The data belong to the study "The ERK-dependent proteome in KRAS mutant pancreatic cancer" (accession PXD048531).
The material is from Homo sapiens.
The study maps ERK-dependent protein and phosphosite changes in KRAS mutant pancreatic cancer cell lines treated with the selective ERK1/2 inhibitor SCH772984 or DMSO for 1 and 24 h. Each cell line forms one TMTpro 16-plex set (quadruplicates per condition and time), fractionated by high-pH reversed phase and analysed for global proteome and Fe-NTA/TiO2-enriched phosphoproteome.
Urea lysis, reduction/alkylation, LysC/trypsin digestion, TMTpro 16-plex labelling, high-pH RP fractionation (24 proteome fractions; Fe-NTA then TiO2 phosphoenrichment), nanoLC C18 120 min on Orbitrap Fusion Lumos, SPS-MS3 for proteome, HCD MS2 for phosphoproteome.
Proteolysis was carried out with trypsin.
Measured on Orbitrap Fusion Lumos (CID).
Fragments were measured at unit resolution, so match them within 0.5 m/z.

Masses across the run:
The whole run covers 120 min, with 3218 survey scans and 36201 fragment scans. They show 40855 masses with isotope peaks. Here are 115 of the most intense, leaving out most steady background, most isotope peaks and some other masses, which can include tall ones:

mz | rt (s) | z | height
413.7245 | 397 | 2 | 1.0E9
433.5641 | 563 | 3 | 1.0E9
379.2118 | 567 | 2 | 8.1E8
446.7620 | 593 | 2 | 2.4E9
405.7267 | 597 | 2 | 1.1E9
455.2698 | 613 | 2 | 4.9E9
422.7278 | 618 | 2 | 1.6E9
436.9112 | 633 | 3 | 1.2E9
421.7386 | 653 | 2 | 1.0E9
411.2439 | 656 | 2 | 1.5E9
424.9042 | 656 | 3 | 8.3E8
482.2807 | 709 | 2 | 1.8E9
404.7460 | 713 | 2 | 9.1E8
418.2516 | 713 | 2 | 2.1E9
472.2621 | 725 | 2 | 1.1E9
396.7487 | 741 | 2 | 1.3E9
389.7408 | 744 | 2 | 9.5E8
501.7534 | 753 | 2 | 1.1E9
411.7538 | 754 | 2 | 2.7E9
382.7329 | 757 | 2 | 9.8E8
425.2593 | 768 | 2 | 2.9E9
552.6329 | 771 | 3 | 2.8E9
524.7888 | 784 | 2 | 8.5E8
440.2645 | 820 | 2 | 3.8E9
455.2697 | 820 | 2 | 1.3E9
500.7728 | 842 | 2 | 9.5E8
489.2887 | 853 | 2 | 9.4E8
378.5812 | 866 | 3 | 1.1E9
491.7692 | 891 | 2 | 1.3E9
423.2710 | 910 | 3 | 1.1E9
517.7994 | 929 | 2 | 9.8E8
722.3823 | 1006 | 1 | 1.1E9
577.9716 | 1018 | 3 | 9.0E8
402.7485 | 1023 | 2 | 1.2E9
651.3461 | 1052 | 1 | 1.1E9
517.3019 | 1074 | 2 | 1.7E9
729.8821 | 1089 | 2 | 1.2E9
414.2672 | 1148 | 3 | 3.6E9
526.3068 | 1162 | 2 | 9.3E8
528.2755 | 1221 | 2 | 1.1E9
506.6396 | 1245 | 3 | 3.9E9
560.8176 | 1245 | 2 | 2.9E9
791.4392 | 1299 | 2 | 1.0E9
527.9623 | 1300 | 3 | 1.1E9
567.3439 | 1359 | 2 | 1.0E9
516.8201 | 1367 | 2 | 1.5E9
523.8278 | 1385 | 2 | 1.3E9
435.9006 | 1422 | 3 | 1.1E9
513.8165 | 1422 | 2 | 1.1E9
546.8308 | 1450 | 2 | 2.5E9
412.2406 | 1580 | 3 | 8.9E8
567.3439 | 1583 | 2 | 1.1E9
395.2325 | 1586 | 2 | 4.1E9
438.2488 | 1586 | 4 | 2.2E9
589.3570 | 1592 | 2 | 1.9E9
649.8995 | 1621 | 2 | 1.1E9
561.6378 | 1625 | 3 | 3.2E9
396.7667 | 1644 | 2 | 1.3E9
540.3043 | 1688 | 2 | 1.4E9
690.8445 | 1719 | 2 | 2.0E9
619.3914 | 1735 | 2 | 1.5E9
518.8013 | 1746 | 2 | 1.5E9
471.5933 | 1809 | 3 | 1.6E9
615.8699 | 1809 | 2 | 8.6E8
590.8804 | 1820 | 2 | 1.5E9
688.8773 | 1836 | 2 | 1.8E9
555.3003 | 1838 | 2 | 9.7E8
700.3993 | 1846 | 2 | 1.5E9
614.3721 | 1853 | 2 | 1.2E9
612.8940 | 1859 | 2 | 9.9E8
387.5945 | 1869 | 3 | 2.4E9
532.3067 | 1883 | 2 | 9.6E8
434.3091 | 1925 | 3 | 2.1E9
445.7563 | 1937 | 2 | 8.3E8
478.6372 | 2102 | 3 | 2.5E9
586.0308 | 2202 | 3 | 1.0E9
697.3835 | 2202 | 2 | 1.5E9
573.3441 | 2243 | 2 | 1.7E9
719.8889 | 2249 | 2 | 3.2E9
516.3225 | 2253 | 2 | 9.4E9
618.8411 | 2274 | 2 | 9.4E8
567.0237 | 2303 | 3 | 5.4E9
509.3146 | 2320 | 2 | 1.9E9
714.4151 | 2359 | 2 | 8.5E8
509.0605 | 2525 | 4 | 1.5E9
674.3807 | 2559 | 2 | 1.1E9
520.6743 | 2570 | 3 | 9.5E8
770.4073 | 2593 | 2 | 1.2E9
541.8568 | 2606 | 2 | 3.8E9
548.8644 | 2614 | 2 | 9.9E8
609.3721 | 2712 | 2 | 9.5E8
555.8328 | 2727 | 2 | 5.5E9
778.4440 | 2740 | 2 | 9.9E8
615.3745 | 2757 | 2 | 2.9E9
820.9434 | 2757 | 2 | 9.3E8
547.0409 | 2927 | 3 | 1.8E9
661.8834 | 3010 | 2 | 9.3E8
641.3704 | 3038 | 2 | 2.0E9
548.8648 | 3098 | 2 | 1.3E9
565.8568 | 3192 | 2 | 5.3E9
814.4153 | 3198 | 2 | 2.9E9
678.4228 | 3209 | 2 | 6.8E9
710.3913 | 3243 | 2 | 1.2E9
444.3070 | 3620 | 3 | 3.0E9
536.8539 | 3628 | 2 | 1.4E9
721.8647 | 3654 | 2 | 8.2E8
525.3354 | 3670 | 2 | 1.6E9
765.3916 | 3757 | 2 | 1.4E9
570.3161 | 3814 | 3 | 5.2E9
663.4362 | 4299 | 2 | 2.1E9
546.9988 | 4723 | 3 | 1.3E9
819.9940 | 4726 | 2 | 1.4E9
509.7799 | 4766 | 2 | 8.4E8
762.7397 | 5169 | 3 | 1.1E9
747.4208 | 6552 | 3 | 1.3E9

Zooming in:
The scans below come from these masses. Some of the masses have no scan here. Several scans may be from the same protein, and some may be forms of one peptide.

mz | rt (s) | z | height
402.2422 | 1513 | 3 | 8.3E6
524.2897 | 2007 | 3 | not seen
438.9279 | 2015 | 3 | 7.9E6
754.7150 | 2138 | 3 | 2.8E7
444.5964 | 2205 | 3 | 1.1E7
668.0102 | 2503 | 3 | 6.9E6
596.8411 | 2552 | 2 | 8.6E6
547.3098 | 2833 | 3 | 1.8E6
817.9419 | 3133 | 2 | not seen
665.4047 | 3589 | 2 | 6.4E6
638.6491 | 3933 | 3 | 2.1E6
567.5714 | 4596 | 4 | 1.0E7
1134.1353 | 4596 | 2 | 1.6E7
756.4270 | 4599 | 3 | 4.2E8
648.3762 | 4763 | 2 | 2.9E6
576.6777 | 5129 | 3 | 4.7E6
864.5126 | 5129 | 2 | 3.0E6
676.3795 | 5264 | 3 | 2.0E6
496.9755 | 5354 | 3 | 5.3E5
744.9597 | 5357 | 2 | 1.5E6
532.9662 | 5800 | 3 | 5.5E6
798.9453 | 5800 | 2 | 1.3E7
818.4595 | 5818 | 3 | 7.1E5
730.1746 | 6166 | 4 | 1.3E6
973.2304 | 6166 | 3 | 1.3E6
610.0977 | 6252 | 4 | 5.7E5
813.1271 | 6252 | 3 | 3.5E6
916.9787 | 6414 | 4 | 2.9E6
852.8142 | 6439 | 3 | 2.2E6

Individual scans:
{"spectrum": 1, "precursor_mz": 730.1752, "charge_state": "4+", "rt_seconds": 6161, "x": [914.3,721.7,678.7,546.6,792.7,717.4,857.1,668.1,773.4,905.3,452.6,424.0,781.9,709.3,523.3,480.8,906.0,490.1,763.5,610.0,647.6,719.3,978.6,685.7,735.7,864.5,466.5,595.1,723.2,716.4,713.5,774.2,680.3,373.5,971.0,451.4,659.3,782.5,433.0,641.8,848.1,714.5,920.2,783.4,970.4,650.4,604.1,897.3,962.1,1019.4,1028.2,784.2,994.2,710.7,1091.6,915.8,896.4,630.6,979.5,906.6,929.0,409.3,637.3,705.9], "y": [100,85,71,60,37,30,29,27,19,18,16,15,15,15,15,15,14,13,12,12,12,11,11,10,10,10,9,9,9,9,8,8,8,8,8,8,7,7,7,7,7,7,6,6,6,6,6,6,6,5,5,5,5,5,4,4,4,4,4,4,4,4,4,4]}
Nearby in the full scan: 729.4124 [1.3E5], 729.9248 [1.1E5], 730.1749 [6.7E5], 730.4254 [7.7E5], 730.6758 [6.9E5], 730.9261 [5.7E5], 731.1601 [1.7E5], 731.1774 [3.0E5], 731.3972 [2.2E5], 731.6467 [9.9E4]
Fragment assignments:
y4 2+	409.3
y5 2+	466.5
y9 2+	678.7
y10 2+	735.7
y11 2+	792.7
y12 2+	857.1
y13 2+	914.3
y13 3+	610.0
y14 3+	647.6
y15 3+	685.7
y16 3+	719.3
b3	650.4
b4	763.5
b5	864.5
b6	978.6
b7	1091.6
b7 2+	546.6
b9 2+	668.1
b11 2+	781.9
b15 2+	994.2
y13-H2O 2+	905.3
b6 isotope	979.5
Best hit: (tmtpro)-FPTLTNINENNPTLLNPIK(tmtpro)R
Est. probability: 0.99
Other possibilities: none
From: NADH-ubiquinone oxidoreductase chain 5 (MT-ND5, P03915)

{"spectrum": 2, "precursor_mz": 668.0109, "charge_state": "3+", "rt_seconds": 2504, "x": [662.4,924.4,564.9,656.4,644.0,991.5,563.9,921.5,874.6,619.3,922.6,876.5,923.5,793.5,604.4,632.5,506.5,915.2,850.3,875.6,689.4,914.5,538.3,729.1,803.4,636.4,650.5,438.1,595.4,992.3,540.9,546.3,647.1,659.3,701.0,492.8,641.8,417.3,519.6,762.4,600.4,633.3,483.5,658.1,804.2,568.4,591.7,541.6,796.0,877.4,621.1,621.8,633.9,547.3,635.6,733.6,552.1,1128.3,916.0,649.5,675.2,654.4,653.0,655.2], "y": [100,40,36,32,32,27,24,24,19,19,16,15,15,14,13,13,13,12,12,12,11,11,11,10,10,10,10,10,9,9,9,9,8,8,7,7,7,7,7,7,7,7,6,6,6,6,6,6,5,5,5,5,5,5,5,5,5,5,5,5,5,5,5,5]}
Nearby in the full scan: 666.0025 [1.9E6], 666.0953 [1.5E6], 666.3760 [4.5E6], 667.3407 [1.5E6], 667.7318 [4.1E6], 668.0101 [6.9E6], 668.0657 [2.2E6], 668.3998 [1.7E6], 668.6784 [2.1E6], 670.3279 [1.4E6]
Fragment assignments:
y3	417.3
y4	546.3
y5	675.2
y6	762.4
y7	876.5
y8	991.5
y9 2+	564.9
y10 2+	600.4
b3	632.5
b4	689.4
b5	803.4
b6	874.6
b7 2+	506.5
b8 2+	563.9
b9 2+	621.1
b11 2+	729.1
b12 2+	793.5
b13 2+	850.3
b14 2+	914.5
a3	604.4
precursor-H2O 3+	662.4
b5 isotope	804.2
b6 isotope	875.6
y7 isotope	877.4
y8 isotope	992.3
Best hit: (tmtpro)-TILGNAHDNSEELER
Est. probability: 0.99
Other possibilities: none
From: Serine/threonine-protein phosphatase 6 regulatory ankyrin repeat subunit B (ANKRD44, Q8N8A2)

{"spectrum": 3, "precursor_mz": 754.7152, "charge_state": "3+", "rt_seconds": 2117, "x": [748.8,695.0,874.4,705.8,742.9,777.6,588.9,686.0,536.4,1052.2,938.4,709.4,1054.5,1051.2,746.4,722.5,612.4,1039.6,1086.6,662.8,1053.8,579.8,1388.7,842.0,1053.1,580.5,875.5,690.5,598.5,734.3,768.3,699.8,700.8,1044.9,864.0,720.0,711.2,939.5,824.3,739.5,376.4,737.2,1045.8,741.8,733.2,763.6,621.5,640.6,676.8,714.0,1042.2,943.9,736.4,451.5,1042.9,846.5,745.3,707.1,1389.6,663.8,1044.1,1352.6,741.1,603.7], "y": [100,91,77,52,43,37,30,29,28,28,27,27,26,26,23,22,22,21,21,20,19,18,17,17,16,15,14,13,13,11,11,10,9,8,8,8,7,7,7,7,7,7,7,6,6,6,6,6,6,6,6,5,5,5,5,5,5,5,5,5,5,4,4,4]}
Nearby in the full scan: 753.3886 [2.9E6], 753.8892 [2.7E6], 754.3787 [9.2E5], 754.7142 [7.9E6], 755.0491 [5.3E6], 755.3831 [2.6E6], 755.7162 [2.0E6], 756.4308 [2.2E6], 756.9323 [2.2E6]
Fragment assignments:
y2	580.5
y3	709.4
y4	824.3
y5	938.4
y6	1039.6
y7 2+	588.9
y9	1388.7
y9 2+	695.0
y12 2+	864.0
y13 2+	943.9
b1	376.4
b2	536.4
b4	746.4
b5	874.4
b7	1086.6
b8 2+	612.4
b9 2+	662.8
b10 2+	720.0
b11 2+	777.6
b12 2+	842.0
b13 3+	705.8
y7-H2O 2+	579.8
y9-H2O 2+	686.0
b11-H2O 2+	768.3
a5	846.5
precursor-H2O 3+	748.8
b5 isotope	875.5
y5 isotope	939.5
y9 isotope	1389.6
Best hit: (tmtpro)-AC(cam)PLQPDHTNDEK(tmtpro)E
Est. probability: 0.99
Other possibilities: none
From: PCNA-associated factor (PCLAF, Q15004)

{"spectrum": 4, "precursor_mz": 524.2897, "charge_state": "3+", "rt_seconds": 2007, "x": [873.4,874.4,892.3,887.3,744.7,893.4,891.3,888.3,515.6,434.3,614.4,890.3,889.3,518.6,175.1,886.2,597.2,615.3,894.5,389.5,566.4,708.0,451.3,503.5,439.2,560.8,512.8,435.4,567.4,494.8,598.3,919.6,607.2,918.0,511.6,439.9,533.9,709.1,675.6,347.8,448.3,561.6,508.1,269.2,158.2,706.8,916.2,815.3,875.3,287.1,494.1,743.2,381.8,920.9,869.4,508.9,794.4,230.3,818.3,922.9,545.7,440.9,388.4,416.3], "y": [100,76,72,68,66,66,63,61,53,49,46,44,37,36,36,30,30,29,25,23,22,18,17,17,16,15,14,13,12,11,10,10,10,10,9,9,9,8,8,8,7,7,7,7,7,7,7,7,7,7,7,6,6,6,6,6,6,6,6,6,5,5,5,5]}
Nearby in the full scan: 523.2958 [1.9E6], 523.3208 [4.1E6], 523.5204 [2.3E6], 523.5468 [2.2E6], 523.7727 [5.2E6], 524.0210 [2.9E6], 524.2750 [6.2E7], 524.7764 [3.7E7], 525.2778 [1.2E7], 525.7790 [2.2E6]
Fragment assignments:
y1	451.3
y2	566.4
y3 2+	347.8
y6 2+	512.8
b1	434.3
b3	675.6
b5 2+	439.2
b6 2+	503.5
precursor-H2O 3+	518.6
b1 isotope	435.4
Best hit: (tmtpro)-ELQDSQDK(tmtpro)
Est. probability: 0.90
Other possibilities: none
From: Citron Rho-interacting kinase (CIT, O14578)

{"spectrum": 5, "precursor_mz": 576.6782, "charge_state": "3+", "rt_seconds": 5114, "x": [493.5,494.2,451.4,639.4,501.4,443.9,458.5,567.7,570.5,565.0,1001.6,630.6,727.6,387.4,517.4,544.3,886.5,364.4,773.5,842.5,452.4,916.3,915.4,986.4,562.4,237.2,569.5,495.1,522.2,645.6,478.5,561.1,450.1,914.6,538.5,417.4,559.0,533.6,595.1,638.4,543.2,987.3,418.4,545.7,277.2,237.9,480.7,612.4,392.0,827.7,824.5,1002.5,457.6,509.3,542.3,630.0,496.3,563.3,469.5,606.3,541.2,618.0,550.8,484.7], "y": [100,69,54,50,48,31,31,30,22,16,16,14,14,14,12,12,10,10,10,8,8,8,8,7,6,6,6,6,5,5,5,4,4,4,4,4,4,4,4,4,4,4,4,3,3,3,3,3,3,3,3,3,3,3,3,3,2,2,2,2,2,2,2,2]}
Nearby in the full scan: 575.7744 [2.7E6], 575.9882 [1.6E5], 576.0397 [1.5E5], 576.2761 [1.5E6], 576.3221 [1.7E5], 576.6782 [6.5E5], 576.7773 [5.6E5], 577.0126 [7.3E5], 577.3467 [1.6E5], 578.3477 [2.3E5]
Fragment assignments:
y1	451.4
y3	727.6
y3 2+	364.4
y4	842.5
y5 2+	478.5
y6 2+	542.3
b2	517.4
b3	645.6
b4	773.5
b4 2+	387.4
b5	886.5
b5 2+	443.9
b6	1001.6
b6 2+	501.4
b8 2+	639.4
y2-H2O	562.4
y4-H2O	824.5
b8-H2O 2+	630.6
y1 isotope	452.4
y2-H2O isotope	563.3
b6 isotope	1002.5
Best hit: (tmtpro)-IVQQLDFEK(tmtpro)
Est. probability: 0.99
Other possibilities: none
From: Protocadherin Fat 1 (FAT1, Q14517)

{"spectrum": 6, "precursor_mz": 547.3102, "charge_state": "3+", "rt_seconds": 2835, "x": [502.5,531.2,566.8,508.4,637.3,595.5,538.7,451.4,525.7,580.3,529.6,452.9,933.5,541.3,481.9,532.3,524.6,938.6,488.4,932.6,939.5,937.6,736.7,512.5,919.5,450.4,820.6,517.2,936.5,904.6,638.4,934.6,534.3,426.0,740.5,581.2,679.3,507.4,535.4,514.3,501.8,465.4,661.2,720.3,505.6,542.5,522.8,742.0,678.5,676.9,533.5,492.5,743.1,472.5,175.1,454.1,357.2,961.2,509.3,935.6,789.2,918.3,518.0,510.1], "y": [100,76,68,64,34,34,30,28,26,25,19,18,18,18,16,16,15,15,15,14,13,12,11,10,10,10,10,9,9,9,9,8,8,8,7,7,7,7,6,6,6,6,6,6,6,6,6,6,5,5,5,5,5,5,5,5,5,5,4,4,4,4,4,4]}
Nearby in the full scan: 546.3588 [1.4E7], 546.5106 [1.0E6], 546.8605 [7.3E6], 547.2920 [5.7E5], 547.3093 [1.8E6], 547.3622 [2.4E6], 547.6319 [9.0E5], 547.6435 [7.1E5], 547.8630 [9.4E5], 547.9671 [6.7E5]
Fragment assignments:
y1	451.4
y2	508.4
y3	637.3
y4	736.7
b5	904.6
b5 2+	452.9
b6 2+	502.5
b7 2+	566.8
b8 2+	595.5
precursor-H2O 3+	541.3
y2 isotope	509.3
y3 isotope	638.4
Best hit: (tmtpro)-DQIQDVEGK(tmtpro)
Est. probability: 0.99
Other possibilities: none
From: Leucine-rich repeat flightless-interacting protein 1 (LRRFIP1, Q32MZ4)

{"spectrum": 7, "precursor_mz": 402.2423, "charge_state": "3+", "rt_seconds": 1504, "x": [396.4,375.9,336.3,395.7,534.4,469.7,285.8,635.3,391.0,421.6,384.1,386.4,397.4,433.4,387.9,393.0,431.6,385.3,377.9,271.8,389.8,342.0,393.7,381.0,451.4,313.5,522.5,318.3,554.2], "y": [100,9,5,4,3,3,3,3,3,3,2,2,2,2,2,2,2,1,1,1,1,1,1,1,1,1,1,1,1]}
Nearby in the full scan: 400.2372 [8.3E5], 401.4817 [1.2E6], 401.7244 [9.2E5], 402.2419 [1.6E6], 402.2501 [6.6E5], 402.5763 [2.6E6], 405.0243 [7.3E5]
Fragment assignments:
y4	534.4
y5	635.3
b1	433.4
b2 2+	285.8
b3 2+	336.3
precursor-H2O 3+	396.4
Best hit: (tmtpro)-QHTIFVR
Est. probability: 0.90
Other possibilities: none
From: Protocadherin Fat 1 (FAT1, Q14517)

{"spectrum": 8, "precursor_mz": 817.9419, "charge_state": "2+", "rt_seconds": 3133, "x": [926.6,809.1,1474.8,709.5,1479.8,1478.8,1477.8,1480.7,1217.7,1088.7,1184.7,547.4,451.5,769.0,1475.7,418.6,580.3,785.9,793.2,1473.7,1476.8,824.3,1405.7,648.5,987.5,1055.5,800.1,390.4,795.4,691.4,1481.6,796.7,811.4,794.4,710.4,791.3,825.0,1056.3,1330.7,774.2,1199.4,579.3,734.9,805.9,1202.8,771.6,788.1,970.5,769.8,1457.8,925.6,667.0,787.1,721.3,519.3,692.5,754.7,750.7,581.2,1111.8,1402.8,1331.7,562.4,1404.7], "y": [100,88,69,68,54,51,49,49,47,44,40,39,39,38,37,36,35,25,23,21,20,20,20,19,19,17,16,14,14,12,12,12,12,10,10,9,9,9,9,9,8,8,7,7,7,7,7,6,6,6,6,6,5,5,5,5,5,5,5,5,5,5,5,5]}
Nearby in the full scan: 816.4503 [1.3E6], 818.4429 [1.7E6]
Fragment assignments:
y1	451.5
y2	580.3
y3	709.5
y4	824.3
y5	987.5
y6	1088.7
y7	1217.7
b1	418.6
b2	547.4
b3	648.5
b4	811.4
b5	926.6
b6	1055.5
b7	1184.7
y2-H2O	562.4
y3-H2O	691.4
y5-NH3	970.5
a1	390.4
a2	519.3
precursor-H2O 2+	809.1
y2 isotope	581.2
y3 isotope	710.4
b6 isotope	1056.3
Best hit: (tmtpro)-LETYDEEK(tmtpro)
Est. probability: 0.99
Other possibilities: none
From: Serine protease FAM111B (FAM111B, Q6SJ93)

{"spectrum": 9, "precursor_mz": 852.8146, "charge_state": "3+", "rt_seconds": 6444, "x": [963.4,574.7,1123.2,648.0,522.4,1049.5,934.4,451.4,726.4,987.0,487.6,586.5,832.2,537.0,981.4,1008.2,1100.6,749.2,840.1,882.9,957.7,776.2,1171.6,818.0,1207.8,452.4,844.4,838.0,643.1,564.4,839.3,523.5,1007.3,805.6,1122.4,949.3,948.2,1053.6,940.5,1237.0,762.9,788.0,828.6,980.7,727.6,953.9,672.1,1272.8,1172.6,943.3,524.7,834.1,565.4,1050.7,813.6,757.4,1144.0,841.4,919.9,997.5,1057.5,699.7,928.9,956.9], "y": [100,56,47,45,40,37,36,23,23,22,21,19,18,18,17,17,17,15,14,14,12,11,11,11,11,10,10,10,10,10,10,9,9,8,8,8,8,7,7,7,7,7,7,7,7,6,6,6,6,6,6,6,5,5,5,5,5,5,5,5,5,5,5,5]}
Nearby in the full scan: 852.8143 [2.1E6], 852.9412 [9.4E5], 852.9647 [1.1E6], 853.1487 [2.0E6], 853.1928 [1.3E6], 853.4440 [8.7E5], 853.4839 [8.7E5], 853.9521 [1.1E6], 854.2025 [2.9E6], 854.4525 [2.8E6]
Fragment assignments:
y6	726.4
y12	1272.8
b7 2+	537.0
b8	1171.6
b8 2+	586.5
b9 2+	643.1
b19 2+	1123.2
y16-H2O 2+	840.1
y6 isotope	727.6
b8 isotope	1172.6
Best hit: (tmtpro)-QLAENLVVIGGTSMLPGFLHR
Est. probability: 0.90
Other possibilities: none
From: Actin-related protein 10 (ACTR10, Q9NZ32)

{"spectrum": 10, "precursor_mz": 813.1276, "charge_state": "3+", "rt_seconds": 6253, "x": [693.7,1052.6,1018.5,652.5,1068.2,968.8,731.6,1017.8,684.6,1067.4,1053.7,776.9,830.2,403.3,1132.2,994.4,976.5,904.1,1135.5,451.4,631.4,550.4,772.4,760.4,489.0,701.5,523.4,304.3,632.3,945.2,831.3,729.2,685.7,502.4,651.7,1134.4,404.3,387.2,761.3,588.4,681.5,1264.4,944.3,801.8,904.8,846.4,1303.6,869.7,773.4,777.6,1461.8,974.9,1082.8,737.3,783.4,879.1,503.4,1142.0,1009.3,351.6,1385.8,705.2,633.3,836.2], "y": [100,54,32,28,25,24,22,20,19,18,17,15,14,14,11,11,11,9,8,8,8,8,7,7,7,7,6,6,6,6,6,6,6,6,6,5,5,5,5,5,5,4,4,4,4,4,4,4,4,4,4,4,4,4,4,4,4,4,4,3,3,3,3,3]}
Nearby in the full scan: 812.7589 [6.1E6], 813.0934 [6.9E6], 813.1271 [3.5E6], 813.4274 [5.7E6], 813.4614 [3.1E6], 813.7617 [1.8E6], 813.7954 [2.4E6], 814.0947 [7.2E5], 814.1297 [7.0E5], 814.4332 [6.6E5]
Fragment assignments:
y1	451.4
y2	550.4
y3	681.5
y6	976.5
y6 2+	489.0
y10	1385.8
y10 2+	693.7
y11 2+	729.2
b7	1052.6
b11	1461.8
b11 2+	731.6
b14 2+	879.1
b16 2+	994.4
y10-H2O 2+	684.6
b7 isotope	1053.7
Best hit: (tmtpro)-AEISEFAPPNTPVVMVK(tmtpro)
Est. probability: 0.90
Other possibilities: none
From: Protocadherin Fat 1 (FAT1, Q14517)

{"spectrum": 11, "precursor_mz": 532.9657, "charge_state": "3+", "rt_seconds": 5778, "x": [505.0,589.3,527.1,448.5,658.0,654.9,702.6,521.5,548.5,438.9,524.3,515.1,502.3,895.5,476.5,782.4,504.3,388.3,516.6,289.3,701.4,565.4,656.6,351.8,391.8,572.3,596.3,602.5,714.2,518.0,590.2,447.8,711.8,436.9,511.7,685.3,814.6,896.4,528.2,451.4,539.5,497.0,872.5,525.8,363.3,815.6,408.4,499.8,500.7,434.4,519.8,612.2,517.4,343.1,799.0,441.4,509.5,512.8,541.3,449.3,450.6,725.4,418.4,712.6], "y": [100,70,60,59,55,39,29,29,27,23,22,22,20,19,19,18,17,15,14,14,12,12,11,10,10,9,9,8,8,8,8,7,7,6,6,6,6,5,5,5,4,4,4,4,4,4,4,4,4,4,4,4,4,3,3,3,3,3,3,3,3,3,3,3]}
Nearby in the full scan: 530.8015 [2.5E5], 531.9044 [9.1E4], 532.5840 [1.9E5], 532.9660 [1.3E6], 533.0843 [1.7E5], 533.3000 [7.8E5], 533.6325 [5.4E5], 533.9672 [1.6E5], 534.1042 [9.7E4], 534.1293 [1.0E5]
Fragment assignments:
y2	289.3
y3	388.3
y4	502.3
y5	589.3
y6	702.6
y6 2+	351.8
y7 2+	408.4
y8	872.5
y8 2+	436.9
b3	725.4
b4	782.4
b5	895.5
b5 2+	448.5
b6 2+	505.0
b7 2+	548.5
b9 2+	654.9
y5-NH3	572.3
precursor-H2O 3+	527.1
y5 isotope	590.2
b5 isotope	896.4
Best hit: (tmtpro)-FC(cam)LGLLSNVNR
Est. probability: 0.99
Other possibilities: none
From: Mothers against decapentaplegic homolog 5 (SMAD5, Q99717) (or a close relative)

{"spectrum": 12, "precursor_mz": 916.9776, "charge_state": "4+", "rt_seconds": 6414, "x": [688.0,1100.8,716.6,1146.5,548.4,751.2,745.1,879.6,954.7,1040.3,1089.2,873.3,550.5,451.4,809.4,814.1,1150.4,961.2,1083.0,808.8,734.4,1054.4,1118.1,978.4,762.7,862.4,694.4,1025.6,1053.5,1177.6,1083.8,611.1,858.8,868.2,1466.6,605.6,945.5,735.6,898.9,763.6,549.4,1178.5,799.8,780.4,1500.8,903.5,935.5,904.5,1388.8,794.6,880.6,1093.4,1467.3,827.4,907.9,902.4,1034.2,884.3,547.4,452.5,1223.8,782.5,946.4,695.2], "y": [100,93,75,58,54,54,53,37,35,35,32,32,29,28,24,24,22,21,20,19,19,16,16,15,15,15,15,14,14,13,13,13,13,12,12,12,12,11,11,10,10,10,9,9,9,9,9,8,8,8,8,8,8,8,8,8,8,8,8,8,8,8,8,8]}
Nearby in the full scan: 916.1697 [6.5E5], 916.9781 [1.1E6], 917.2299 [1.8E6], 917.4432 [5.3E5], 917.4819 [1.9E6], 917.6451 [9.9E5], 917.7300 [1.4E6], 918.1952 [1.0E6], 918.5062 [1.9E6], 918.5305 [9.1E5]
Fragment assignments:
y1	451.4
y2	548.4
y3	605.6
y4	734.4
y6	862.4
y10 2+	611.1
y12 2+	688.0
y14 2+	745.1
y15 2+	780.4
y16 2+	809.4
y17 2+	873.3
y18 2+	954.7
y21 2+	1083.0
b2	547.4
b5	903.5
b7	1177.6
b10	1500.8
b10 2+	751.2
b13 2+	879.6
b16 2+	1053.5
b17 2+	1089.2
b19 2+	1146.5
b27 2+	1466.6
y13 2+ or y4-H2O	716.6
y1 isotope	452.5
y2 isotope	549.4
y4 isotope	735.6
b7 isotope	1178.5
Best hit: (tmtpro)-ELEQVC(cam)NPIISGLYQGAGGPGPGGFGAQ(deam)GPK(tmtpro)
Est. probability: 0.98
Other possibilities: none
From: Heat shock 70 kDa protein 1A (HSPA1A, P0DMV8)

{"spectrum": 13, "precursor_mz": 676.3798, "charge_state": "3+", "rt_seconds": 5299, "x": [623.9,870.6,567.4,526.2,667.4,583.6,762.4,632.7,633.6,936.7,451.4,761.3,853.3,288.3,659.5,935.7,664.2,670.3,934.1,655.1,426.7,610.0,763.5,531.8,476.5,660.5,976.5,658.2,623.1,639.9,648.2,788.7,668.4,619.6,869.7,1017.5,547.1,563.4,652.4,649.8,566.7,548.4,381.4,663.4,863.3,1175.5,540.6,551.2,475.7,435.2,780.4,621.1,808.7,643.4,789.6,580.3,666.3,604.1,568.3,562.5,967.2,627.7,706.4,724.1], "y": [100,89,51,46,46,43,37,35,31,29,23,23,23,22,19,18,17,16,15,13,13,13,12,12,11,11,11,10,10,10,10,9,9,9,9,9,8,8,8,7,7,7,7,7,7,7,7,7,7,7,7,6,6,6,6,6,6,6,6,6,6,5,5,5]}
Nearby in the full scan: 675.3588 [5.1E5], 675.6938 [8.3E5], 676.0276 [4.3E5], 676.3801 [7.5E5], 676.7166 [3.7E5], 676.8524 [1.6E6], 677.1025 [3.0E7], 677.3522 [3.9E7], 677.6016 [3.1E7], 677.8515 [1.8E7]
Fragment assignments:
y1	451.4
y11 3+	551.2
b11 2+	788.7
y2-NH3	562.5
y8 2+ or b8 2+	632.7
precursor-H2O 3+	670.3
Best hit: (tmtpro)-ARC(cam)AELEEALQK(tmtpro) at M+1
Est. probability: 0.45
Other possibilities: none
From: Citron Rho-interacting kinase (CIT, O14578), if the peptide is right

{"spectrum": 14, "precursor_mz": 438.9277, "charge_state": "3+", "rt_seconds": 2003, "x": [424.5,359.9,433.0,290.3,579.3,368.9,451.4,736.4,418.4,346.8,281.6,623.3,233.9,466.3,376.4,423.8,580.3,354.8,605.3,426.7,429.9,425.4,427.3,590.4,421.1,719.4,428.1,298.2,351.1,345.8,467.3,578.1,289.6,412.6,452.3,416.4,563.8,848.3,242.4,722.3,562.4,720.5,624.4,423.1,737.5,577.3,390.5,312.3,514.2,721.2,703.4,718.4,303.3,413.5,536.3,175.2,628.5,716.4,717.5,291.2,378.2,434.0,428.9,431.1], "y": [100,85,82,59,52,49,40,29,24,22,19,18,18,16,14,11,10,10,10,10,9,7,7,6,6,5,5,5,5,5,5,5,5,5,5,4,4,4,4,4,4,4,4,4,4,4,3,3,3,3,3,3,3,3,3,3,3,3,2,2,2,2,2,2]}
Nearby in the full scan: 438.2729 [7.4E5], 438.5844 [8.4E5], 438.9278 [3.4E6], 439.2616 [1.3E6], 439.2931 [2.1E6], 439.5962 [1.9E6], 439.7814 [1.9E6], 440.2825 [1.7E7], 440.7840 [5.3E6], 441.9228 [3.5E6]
Fragment assignments:
y1	451.4
y3	579.3
y3 2+	290.3
y4 2+	346.8
y5 2+	426.7
b3	623.3
b4	736.4
b4 2+	368.9
b3-H2O	605.3
b4-H2O 2+	359.9
b6-H2O 2+	423.8
y1 isotope	452.3
y3 isotope	580.3
b3 isotope	624.4
b4 isotope	737.5
Best hit: (tmtpro)-TGC(cam)IGAK(tmtpro)
Est. probability: 0.55
Other possibilities: none
From: Large ribosomal subunit protein uL5 (RPL11, P62913), if the peptide is right

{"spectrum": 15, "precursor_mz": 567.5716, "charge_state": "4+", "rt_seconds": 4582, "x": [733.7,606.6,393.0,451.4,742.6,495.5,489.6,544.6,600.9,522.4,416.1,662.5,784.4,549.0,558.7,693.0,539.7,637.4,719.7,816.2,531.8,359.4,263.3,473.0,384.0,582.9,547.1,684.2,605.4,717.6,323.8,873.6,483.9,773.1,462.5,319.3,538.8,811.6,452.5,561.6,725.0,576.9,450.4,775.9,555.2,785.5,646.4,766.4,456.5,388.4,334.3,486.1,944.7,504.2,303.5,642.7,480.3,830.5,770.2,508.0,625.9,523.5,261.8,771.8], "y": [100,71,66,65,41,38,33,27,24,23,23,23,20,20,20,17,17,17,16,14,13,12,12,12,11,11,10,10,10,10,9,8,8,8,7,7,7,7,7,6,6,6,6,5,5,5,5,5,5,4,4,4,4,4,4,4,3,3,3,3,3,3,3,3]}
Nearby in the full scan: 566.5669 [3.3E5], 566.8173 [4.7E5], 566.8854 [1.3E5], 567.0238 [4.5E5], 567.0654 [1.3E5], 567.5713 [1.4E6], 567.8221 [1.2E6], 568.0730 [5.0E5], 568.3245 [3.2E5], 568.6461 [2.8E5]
Fragment assignments:
y1	451.4
y2	522.4
y3	637.4
y4	784.4
y4 2+	393.0
y9 2+	662.5
y10 2+	719.7
y11 2+	775.9
y12 2+	811.6
b3	646.4
b4	717.6
b5	830.5
b6	944.7
b6 2+	473.0
b10 2+	693.0
b11 2+	742.6
b12 2+	816.2
b13 2+	873.6
b10-H2O 2+	684.2
b11-H2O 2+	733.7
y1 isotope	452.5
y2 isotope	523.5
y4 isotope	785.5
Best hit: (tmtpro)-NQVALNPQNTVFDAK(tmtpro)
Est. probability: 0.99
Other possibilities: none
From: Heat shock 70 kDa protein 1A (HSPA1A, P0DMV8)

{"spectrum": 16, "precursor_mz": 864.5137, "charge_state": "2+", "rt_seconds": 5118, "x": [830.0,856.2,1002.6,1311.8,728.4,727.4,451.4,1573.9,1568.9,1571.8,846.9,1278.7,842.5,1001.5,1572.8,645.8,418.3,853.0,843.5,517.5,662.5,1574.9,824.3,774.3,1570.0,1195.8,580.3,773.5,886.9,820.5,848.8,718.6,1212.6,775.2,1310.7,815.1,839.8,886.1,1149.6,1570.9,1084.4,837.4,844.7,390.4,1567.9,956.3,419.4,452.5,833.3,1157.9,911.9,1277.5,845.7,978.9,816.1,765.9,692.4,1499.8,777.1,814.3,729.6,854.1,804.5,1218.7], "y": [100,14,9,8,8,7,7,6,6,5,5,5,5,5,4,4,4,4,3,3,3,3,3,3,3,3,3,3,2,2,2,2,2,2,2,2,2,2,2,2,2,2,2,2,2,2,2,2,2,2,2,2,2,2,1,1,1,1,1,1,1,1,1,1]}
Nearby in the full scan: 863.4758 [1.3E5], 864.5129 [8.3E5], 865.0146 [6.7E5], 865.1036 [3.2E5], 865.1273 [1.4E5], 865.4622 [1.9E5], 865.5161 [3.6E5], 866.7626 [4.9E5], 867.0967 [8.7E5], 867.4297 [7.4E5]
Same neutral mass as scan 5, in a different charge state and at about the same time. Shared peaks include that scan's b2, b4, b6, y1, y3 and y4.
Fragment assignments:
y1	451.4
y2	580.3
y3	727.4
y4	842.5
y8	1310.7
b1	418.3
b2	517.5
b4	773.5
b6	1001.5
y1 isotope	452.5
Best hit: (tmtpro)-IVQQLDFEK(tmtpro)
Est. probability: 0.99
Other possibilities: none
From: Protocadherin Fat 1 (FAT1, Q14517)

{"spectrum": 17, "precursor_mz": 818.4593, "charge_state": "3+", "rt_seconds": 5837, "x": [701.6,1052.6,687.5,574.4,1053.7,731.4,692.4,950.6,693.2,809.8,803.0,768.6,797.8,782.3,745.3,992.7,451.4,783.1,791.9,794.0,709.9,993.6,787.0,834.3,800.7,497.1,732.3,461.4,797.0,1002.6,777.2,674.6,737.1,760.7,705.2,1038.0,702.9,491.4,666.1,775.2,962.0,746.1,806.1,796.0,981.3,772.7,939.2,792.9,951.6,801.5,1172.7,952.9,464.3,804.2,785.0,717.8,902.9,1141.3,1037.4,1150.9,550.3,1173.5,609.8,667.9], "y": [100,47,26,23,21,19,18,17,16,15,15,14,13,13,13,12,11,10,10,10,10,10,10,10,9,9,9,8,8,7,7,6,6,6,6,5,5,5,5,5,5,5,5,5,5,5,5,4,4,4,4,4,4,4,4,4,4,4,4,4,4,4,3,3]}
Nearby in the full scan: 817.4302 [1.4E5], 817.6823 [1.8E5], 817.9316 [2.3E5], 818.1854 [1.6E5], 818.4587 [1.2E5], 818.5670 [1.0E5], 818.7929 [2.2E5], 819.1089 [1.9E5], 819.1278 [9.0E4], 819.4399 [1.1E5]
Against scan 10, the neutral mass is about 16.00 Da heavier. The peaks in common include that scan's b7, b11 2+, y1 and y2. Moved by the same mass, divided by the ion's charge: scan 10's y6 to 992.7, y6 2+ to 497.1, y10 2+ to 701.6, y11 2+ to 737.1.
Fragment assignments:
y1	451.4
y2	550.3
y6	992.7
y6 2+	497.1
y10 2+	701.6
y11 2+	737.1
b5	834.3
b7	1052.6
b11 2+	731.4
y10-H2O 2+	692.4
b4-H2O	687.5
b7 isotope	1053.7
Best hit: (tmtpro)-AEISEFAPPNTPVVM(ox)VK(tmtpro)
Est. probability: 0.99
Other possibilities: none
From: Protocadherin Fat 1 (FAT1, Q14517)

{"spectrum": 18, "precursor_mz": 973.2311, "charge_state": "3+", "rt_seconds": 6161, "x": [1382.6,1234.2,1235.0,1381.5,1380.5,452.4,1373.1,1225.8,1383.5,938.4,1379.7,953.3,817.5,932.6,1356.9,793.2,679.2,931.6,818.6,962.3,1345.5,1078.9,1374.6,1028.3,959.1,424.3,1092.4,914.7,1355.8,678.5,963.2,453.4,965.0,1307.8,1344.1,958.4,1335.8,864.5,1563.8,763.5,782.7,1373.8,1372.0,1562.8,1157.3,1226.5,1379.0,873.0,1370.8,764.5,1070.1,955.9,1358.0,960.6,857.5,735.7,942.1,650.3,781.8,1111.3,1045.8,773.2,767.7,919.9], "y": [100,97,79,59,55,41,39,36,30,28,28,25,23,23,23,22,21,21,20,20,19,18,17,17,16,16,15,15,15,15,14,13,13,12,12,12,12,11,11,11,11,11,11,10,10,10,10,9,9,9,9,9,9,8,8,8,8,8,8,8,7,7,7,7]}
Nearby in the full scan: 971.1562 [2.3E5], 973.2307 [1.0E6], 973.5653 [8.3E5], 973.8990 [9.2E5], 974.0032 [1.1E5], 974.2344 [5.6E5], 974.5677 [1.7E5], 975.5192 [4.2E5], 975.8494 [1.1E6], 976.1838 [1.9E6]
Same neutral mass as scan 1, at another charge and at about the same time. The peaks in common include scan 1's b3, b4, b5, b11 2+, y9 2+ and y10 2+.
Fragment assignments:
y4	817.5
y5	931.6
y9	1355.8
y9 2+	678.5
y10 2+	735.7
y19 2+	1234.2
b1	452.4
b3	650.3
b4	763.5
b5	864.5
b11	1562.8
b11 2+	781.8
b6-H2O	960.6
b11-H2O 2+	773.2
a1	424.3
b1 isotope	453.4
b11 isotope	1563.8
Best hit: (tmtpro)-FPTLTNINENNPTLLNPIK(tmtpro)R
Est. probability: 0.99
Other possibilities: none
From: NADH-ubiquinone oxidoreductase chain 5 (MT-ND5, P03915)

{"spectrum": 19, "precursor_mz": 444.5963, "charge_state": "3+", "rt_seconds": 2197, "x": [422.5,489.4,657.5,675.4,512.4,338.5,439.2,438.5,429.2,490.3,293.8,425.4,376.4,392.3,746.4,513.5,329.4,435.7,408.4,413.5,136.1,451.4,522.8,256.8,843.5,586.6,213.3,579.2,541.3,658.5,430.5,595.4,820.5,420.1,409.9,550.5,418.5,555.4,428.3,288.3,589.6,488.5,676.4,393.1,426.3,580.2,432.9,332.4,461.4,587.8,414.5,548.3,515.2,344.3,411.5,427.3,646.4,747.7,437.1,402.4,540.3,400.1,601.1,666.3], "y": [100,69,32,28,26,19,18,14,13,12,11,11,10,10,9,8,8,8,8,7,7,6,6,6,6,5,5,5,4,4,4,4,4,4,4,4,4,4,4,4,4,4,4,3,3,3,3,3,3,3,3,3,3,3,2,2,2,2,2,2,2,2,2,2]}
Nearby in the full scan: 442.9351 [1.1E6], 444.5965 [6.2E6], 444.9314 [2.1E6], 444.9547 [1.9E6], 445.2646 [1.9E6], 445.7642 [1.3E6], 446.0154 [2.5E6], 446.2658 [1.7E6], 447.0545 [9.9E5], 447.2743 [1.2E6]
Fragment assignments:
y2	288.3
y3	425.4
y4	512.4
y4 2+	256.8
y5	675.4
y5 2+	338.5
y6	746.4
y7	843.5
y7 2+	422.5
b1	376.4
b2	489.4
b3	586.6
b3 2+	293.8
b4	657.5
b5	820.5
b7 2+	522.8
a2	461.4
b4 2+ or y5-H2O 2+	329.4
Y immonium	136.1
y3 isotope	426.3
b2 isotope	490.3
y4 isotope	513.5
b4 isotope	658.5
y5 isotope	676.4
Best hit: (tmtpro)-AIPAYSHLR
Est. probability: 0.99
Other possibilities: none
From: Protocadherin Fat 1 (FAT1, Q14517)

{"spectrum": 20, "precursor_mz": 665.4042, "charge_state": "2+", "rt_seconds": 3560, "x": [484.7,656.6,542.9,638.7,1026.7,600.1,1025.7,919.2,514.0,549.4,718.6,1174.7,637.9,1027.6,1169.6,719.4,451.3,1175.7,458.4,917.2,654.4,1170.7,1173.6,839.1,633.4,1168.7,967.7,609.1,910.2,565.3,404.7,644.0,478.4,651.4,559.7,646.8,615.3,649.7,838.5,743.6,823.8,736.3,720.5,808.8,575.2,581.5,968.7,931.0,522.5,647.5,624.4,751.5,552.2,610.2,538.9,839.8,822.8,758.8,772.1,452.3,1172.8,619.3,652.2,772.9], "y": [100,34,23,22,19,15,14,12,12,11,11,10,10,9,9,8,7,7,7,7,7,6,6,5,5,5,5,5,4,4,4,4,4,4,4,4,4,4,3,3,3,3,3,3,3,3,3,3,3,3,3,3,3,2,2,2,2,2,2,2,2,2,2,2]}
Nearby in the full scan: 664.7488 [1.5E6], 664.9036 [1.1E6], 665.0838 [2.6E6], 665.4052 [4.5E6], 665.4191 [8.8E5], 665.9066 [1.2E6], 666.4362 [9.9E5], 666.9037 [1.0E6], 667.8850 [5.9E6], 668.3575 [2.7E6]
Fragment assignments: no assignments
Best hit: unidentified

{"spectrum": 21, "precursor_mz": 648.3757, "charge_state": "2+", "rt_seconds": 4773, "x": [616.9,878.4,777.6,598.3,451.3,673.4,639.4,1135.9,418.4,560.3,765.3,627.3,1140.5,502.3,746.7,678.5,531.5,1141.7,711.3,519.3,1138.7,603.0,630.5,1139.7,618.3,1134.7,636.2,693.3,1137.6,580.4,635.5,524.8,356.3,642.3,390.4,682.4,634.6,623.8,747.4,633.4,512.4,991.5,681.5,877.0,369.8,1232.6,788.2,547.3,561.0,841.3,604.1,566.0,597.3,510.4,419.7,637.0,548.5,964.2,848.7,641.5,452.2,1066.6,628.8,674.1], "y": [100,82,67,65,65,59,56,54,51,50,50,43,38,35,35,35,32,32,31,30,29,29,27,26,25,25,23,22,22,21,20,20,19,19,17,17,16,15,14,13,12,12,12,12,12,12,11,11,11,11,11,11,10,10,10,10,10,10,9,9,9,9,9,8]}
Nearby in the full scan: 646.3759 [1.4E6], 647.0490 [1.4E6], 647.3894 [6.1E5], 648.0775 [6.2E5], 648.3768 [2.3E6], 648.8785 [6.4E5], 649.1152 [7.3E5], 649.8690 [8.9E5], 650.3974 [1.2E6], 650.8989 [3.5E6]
Fragment assignments:
y4	519.3
y5	618.3
y6	765.3
y7	878.4
b1	418.4
b2	531.5
b3	678.5
b4	777.6
y6-H2O	747.4
a1	390.4
precursor-H2O 2+	639.4
Best hit: (tmtpro)-LLFVPC(cam)SR
Est. probability: 0.95
Other possibilities: none
From: N-acetylgalactosaminyltransferase 7 (GALNT7, Q86SF2)

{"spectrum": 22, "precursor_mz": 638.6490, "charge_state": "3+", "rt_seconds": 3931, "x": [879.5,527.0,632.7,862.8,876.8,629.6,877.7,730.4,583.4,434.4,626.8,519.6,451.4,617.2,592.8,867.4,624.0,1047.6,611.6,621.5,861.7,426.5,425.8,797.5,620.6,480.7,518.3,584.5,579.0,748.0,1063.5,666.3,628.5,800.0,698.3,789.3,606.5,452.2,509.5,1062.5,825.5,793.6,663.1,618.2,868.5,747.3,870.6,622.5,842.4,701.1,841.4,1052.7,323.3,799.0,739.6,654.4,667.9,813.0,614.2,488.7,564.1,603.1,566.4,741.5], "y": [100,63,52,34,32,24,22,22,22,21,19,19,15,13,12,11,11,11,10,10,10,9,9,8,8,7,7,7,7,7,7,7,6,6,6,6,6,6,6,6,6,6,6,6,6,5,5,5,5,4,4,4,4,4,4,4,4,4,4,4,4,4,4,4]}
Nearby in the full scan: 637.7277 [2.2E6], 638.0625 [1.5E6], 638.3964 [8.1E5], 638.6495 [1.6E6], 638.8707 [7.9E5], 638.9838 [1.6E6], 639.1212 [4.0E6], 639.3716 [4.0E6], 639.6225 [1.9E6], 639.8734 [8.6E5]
Fragment assignments:
y4	583.4
y5	730.4
y6	867.4
y6 2+	434.4
y8	1052.7
y8 2+	527.0
b2	519.6
b5	862.8
b7	1047.6
b8 2+	592.8
b12 2+	870.6
y4-NH3	566.4
b6-H2O 2+	451.4
b12-H2O 2+	861.7
precursor-H2O 3+	632.7
y6 isotope	868.5
Best hit: (tmtpro)-TIPMDGQHFC(cam)FTR
Est. probability: 0.99
Other possibilities: none
From: Aldehyde dehydrogenase X, mitochondrial (ALDH1B1, P30837)

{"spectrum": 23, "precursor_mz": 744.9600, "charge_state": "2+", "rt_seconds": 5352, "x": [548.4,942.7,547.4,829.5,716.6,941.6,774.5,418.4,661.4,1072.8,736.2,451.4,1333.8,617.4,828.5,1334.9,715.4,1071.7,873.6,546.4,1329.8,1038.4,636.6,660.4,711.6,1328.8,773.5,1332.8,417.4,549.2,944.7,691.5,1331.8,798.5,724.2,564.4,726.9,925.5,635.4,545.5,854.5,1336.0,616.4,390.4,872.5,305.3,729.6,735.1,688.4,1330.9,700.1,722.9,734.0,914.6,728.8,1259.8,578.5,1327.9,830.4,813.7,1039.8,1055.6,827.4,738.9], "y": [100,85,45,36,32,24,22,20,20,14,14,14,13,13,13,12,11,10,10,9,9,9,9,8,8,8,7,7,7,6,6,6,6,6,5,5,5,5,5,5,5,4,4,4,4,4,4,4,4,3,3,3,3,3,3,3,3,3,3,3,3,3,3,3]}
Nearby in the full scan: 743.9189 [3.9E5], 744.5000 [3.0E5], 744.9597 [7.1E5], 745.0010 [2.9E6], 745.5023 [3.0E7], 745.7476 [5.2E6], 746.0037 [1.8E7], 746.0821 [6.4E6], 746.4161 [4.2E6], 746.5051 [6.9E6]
Fragment assignments:
y1	451.4
y2	564.4
y3	635.4
y4	798.5
y6	1071.7
b1	418.4
b2	578.5
b3	691.5
b4	854.5
b5	925.5
b6	1038.4
y2-H2O	546.4
y2-NH3	547.4
y3-H2O	617.4
a1	390.4
precursor-H2O 2+	736.2
Best hit: (tmtpro)-LC(cam)IYALK(tmtpro)
Est. probability: 0.99
Other possibilities: none
From: Serine protease FAM111B (FAM111B, Q6SJ93)

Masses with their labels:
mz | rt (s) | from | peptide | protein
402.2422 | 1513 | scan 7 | (tmtpro)-QHTIFVR | FAT1
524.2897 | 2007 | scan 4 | (tmtpro)-ELQDSQDK(tmtpro) | CIT
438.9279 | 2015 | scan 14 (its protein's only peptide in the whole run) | (tmtpro)-TGC(cam)IGAK(tmtpro) (uncertain) | RPL11, if the peptide is right (rests on one peptide)
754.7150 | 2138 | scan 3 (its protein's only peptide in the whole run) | (tmtpro)-AC(cam)PLQPDHTNDEK(tmtpro)E | PCLAF (rests on one peptide)
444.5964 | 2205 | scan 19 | (tmtpro)-AIPAYSHLR | FAT1
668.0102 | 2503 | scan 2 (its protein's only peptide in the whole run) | (tmtpro)-TILGNAHDNSEELER | ANKRD44 (rests on one peptide)
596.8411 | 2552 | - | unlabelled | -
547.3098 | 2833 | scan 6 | (tmtpro)-DQIQDVEGK(tmtpro) | LRRFIP1
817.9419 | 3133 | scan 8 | (tmtpro)-LETYDEEK(tmtpro) | FAM111B
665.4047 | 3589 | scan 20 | unlabelled | -
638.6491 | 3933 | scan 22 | (tmtpro)-TIPMDGQHFC(cam)FTR | ALDH1B1
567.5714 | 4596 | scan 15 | (tmtpro)-NQVALNPQNTVFDAK(tmtpro) | HSPA1A
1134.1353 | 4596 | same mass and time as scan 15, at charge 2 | (tmtpro)-NQVALNPQNTVFDAK(tmtpro) | HSPA1A
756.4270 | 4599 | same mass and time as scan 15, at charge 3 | (tmtpro)-NQVALNPQNTVFDAK(tmtpro) | HSPA1A
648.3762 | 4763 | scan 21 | (tmtpro)-LLFVPC(cam)SR | GALNT7
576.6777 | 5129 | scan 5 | (tmtpro)-IVQQLDFEK(tmtpro) | FAT1
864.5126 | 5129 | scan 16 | (tmtpro)-IVQQLDFEK(tmtpro) | FAT1
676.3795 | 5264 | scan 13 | (tmtpro)-ARC(cam)AELEEALQK(tmtpro) at M+1 (only a guess) | CIT, if the peptide is right
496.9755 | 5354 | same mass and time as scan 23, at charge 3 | (tmtpro)-LC(cam)IYALK(tmtpro) | FAM111B
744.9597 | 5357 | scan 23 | (tmtpro)-LC(cam)IYALK(tmtpro) | FAM111B
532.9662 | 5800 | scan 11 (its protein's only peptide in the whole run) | (tmtpro)-FC(cam)LGLLSNVNR | SMAD5 (or a close relative) (rests on one peptide)
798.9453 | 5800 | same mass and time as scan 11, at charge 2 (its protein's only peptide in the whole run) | (tmtpro)-FC(cam)LGLLSNVNR | SMAD5 (or a close relative) (rests on one peptide)
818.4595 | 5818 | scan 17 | (tmtpro)-AEISEFAPPNTPVVM(ox)VK(tmtpro) | FAT1
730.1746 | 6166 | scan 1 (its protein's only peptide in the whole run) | (tmtpro)-FPTLTNINENNPTLLNPIK(tmtpro)R | MT-ND5 (rests on one peptide)
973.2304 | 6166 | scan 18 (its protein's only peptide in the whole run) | (tmtpro)-FPTLTNINENNPTLLNPIK(tmtpro)R | MT-ND5 (rests on one peptide)
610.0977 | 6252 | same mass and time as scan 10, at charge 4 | (tmtpro)-AEISEFAPPNTPVVMVK(tmtpro) | FAT1
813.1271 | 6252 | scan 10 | (tmtpro)-AEISEFAPPNTPVVMVK(tmtpro) | FAT1
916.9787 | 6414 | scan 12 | (tmtpro)-ELEQVC(cam)NPIISGLYQGAGGPGPGGFGAQ(deam)GPK(tmtpro) | HSPA1A
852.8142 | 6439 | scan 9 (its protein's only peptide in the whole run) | (tmtpro)-QLAENLVVIGGTSMLPGFLHR | ACTR10 (rests on one peptide)

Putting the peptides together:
- Scans 5, 7, 10, 16, 17 and 19: 4 peptides of Protocadherin Fat 1 (FAT1, Q14517). These scans cover residues 374-399, 985-993 and 2355-2361 of its 4588 residues.
- Scans 8 and 23: 2 peptides of Serine protease FAM111B (FAM111B, Q6SJ93). These scans cover residues 211-217 and 710-717 of its 734 residues.
- Scans 12 and 15: 2 peptides of Heat shock 70 kDa protein 1A (HSPA1A, P0DMV8). These scans cover residues 57-71 and 598-628 of its 641 residues.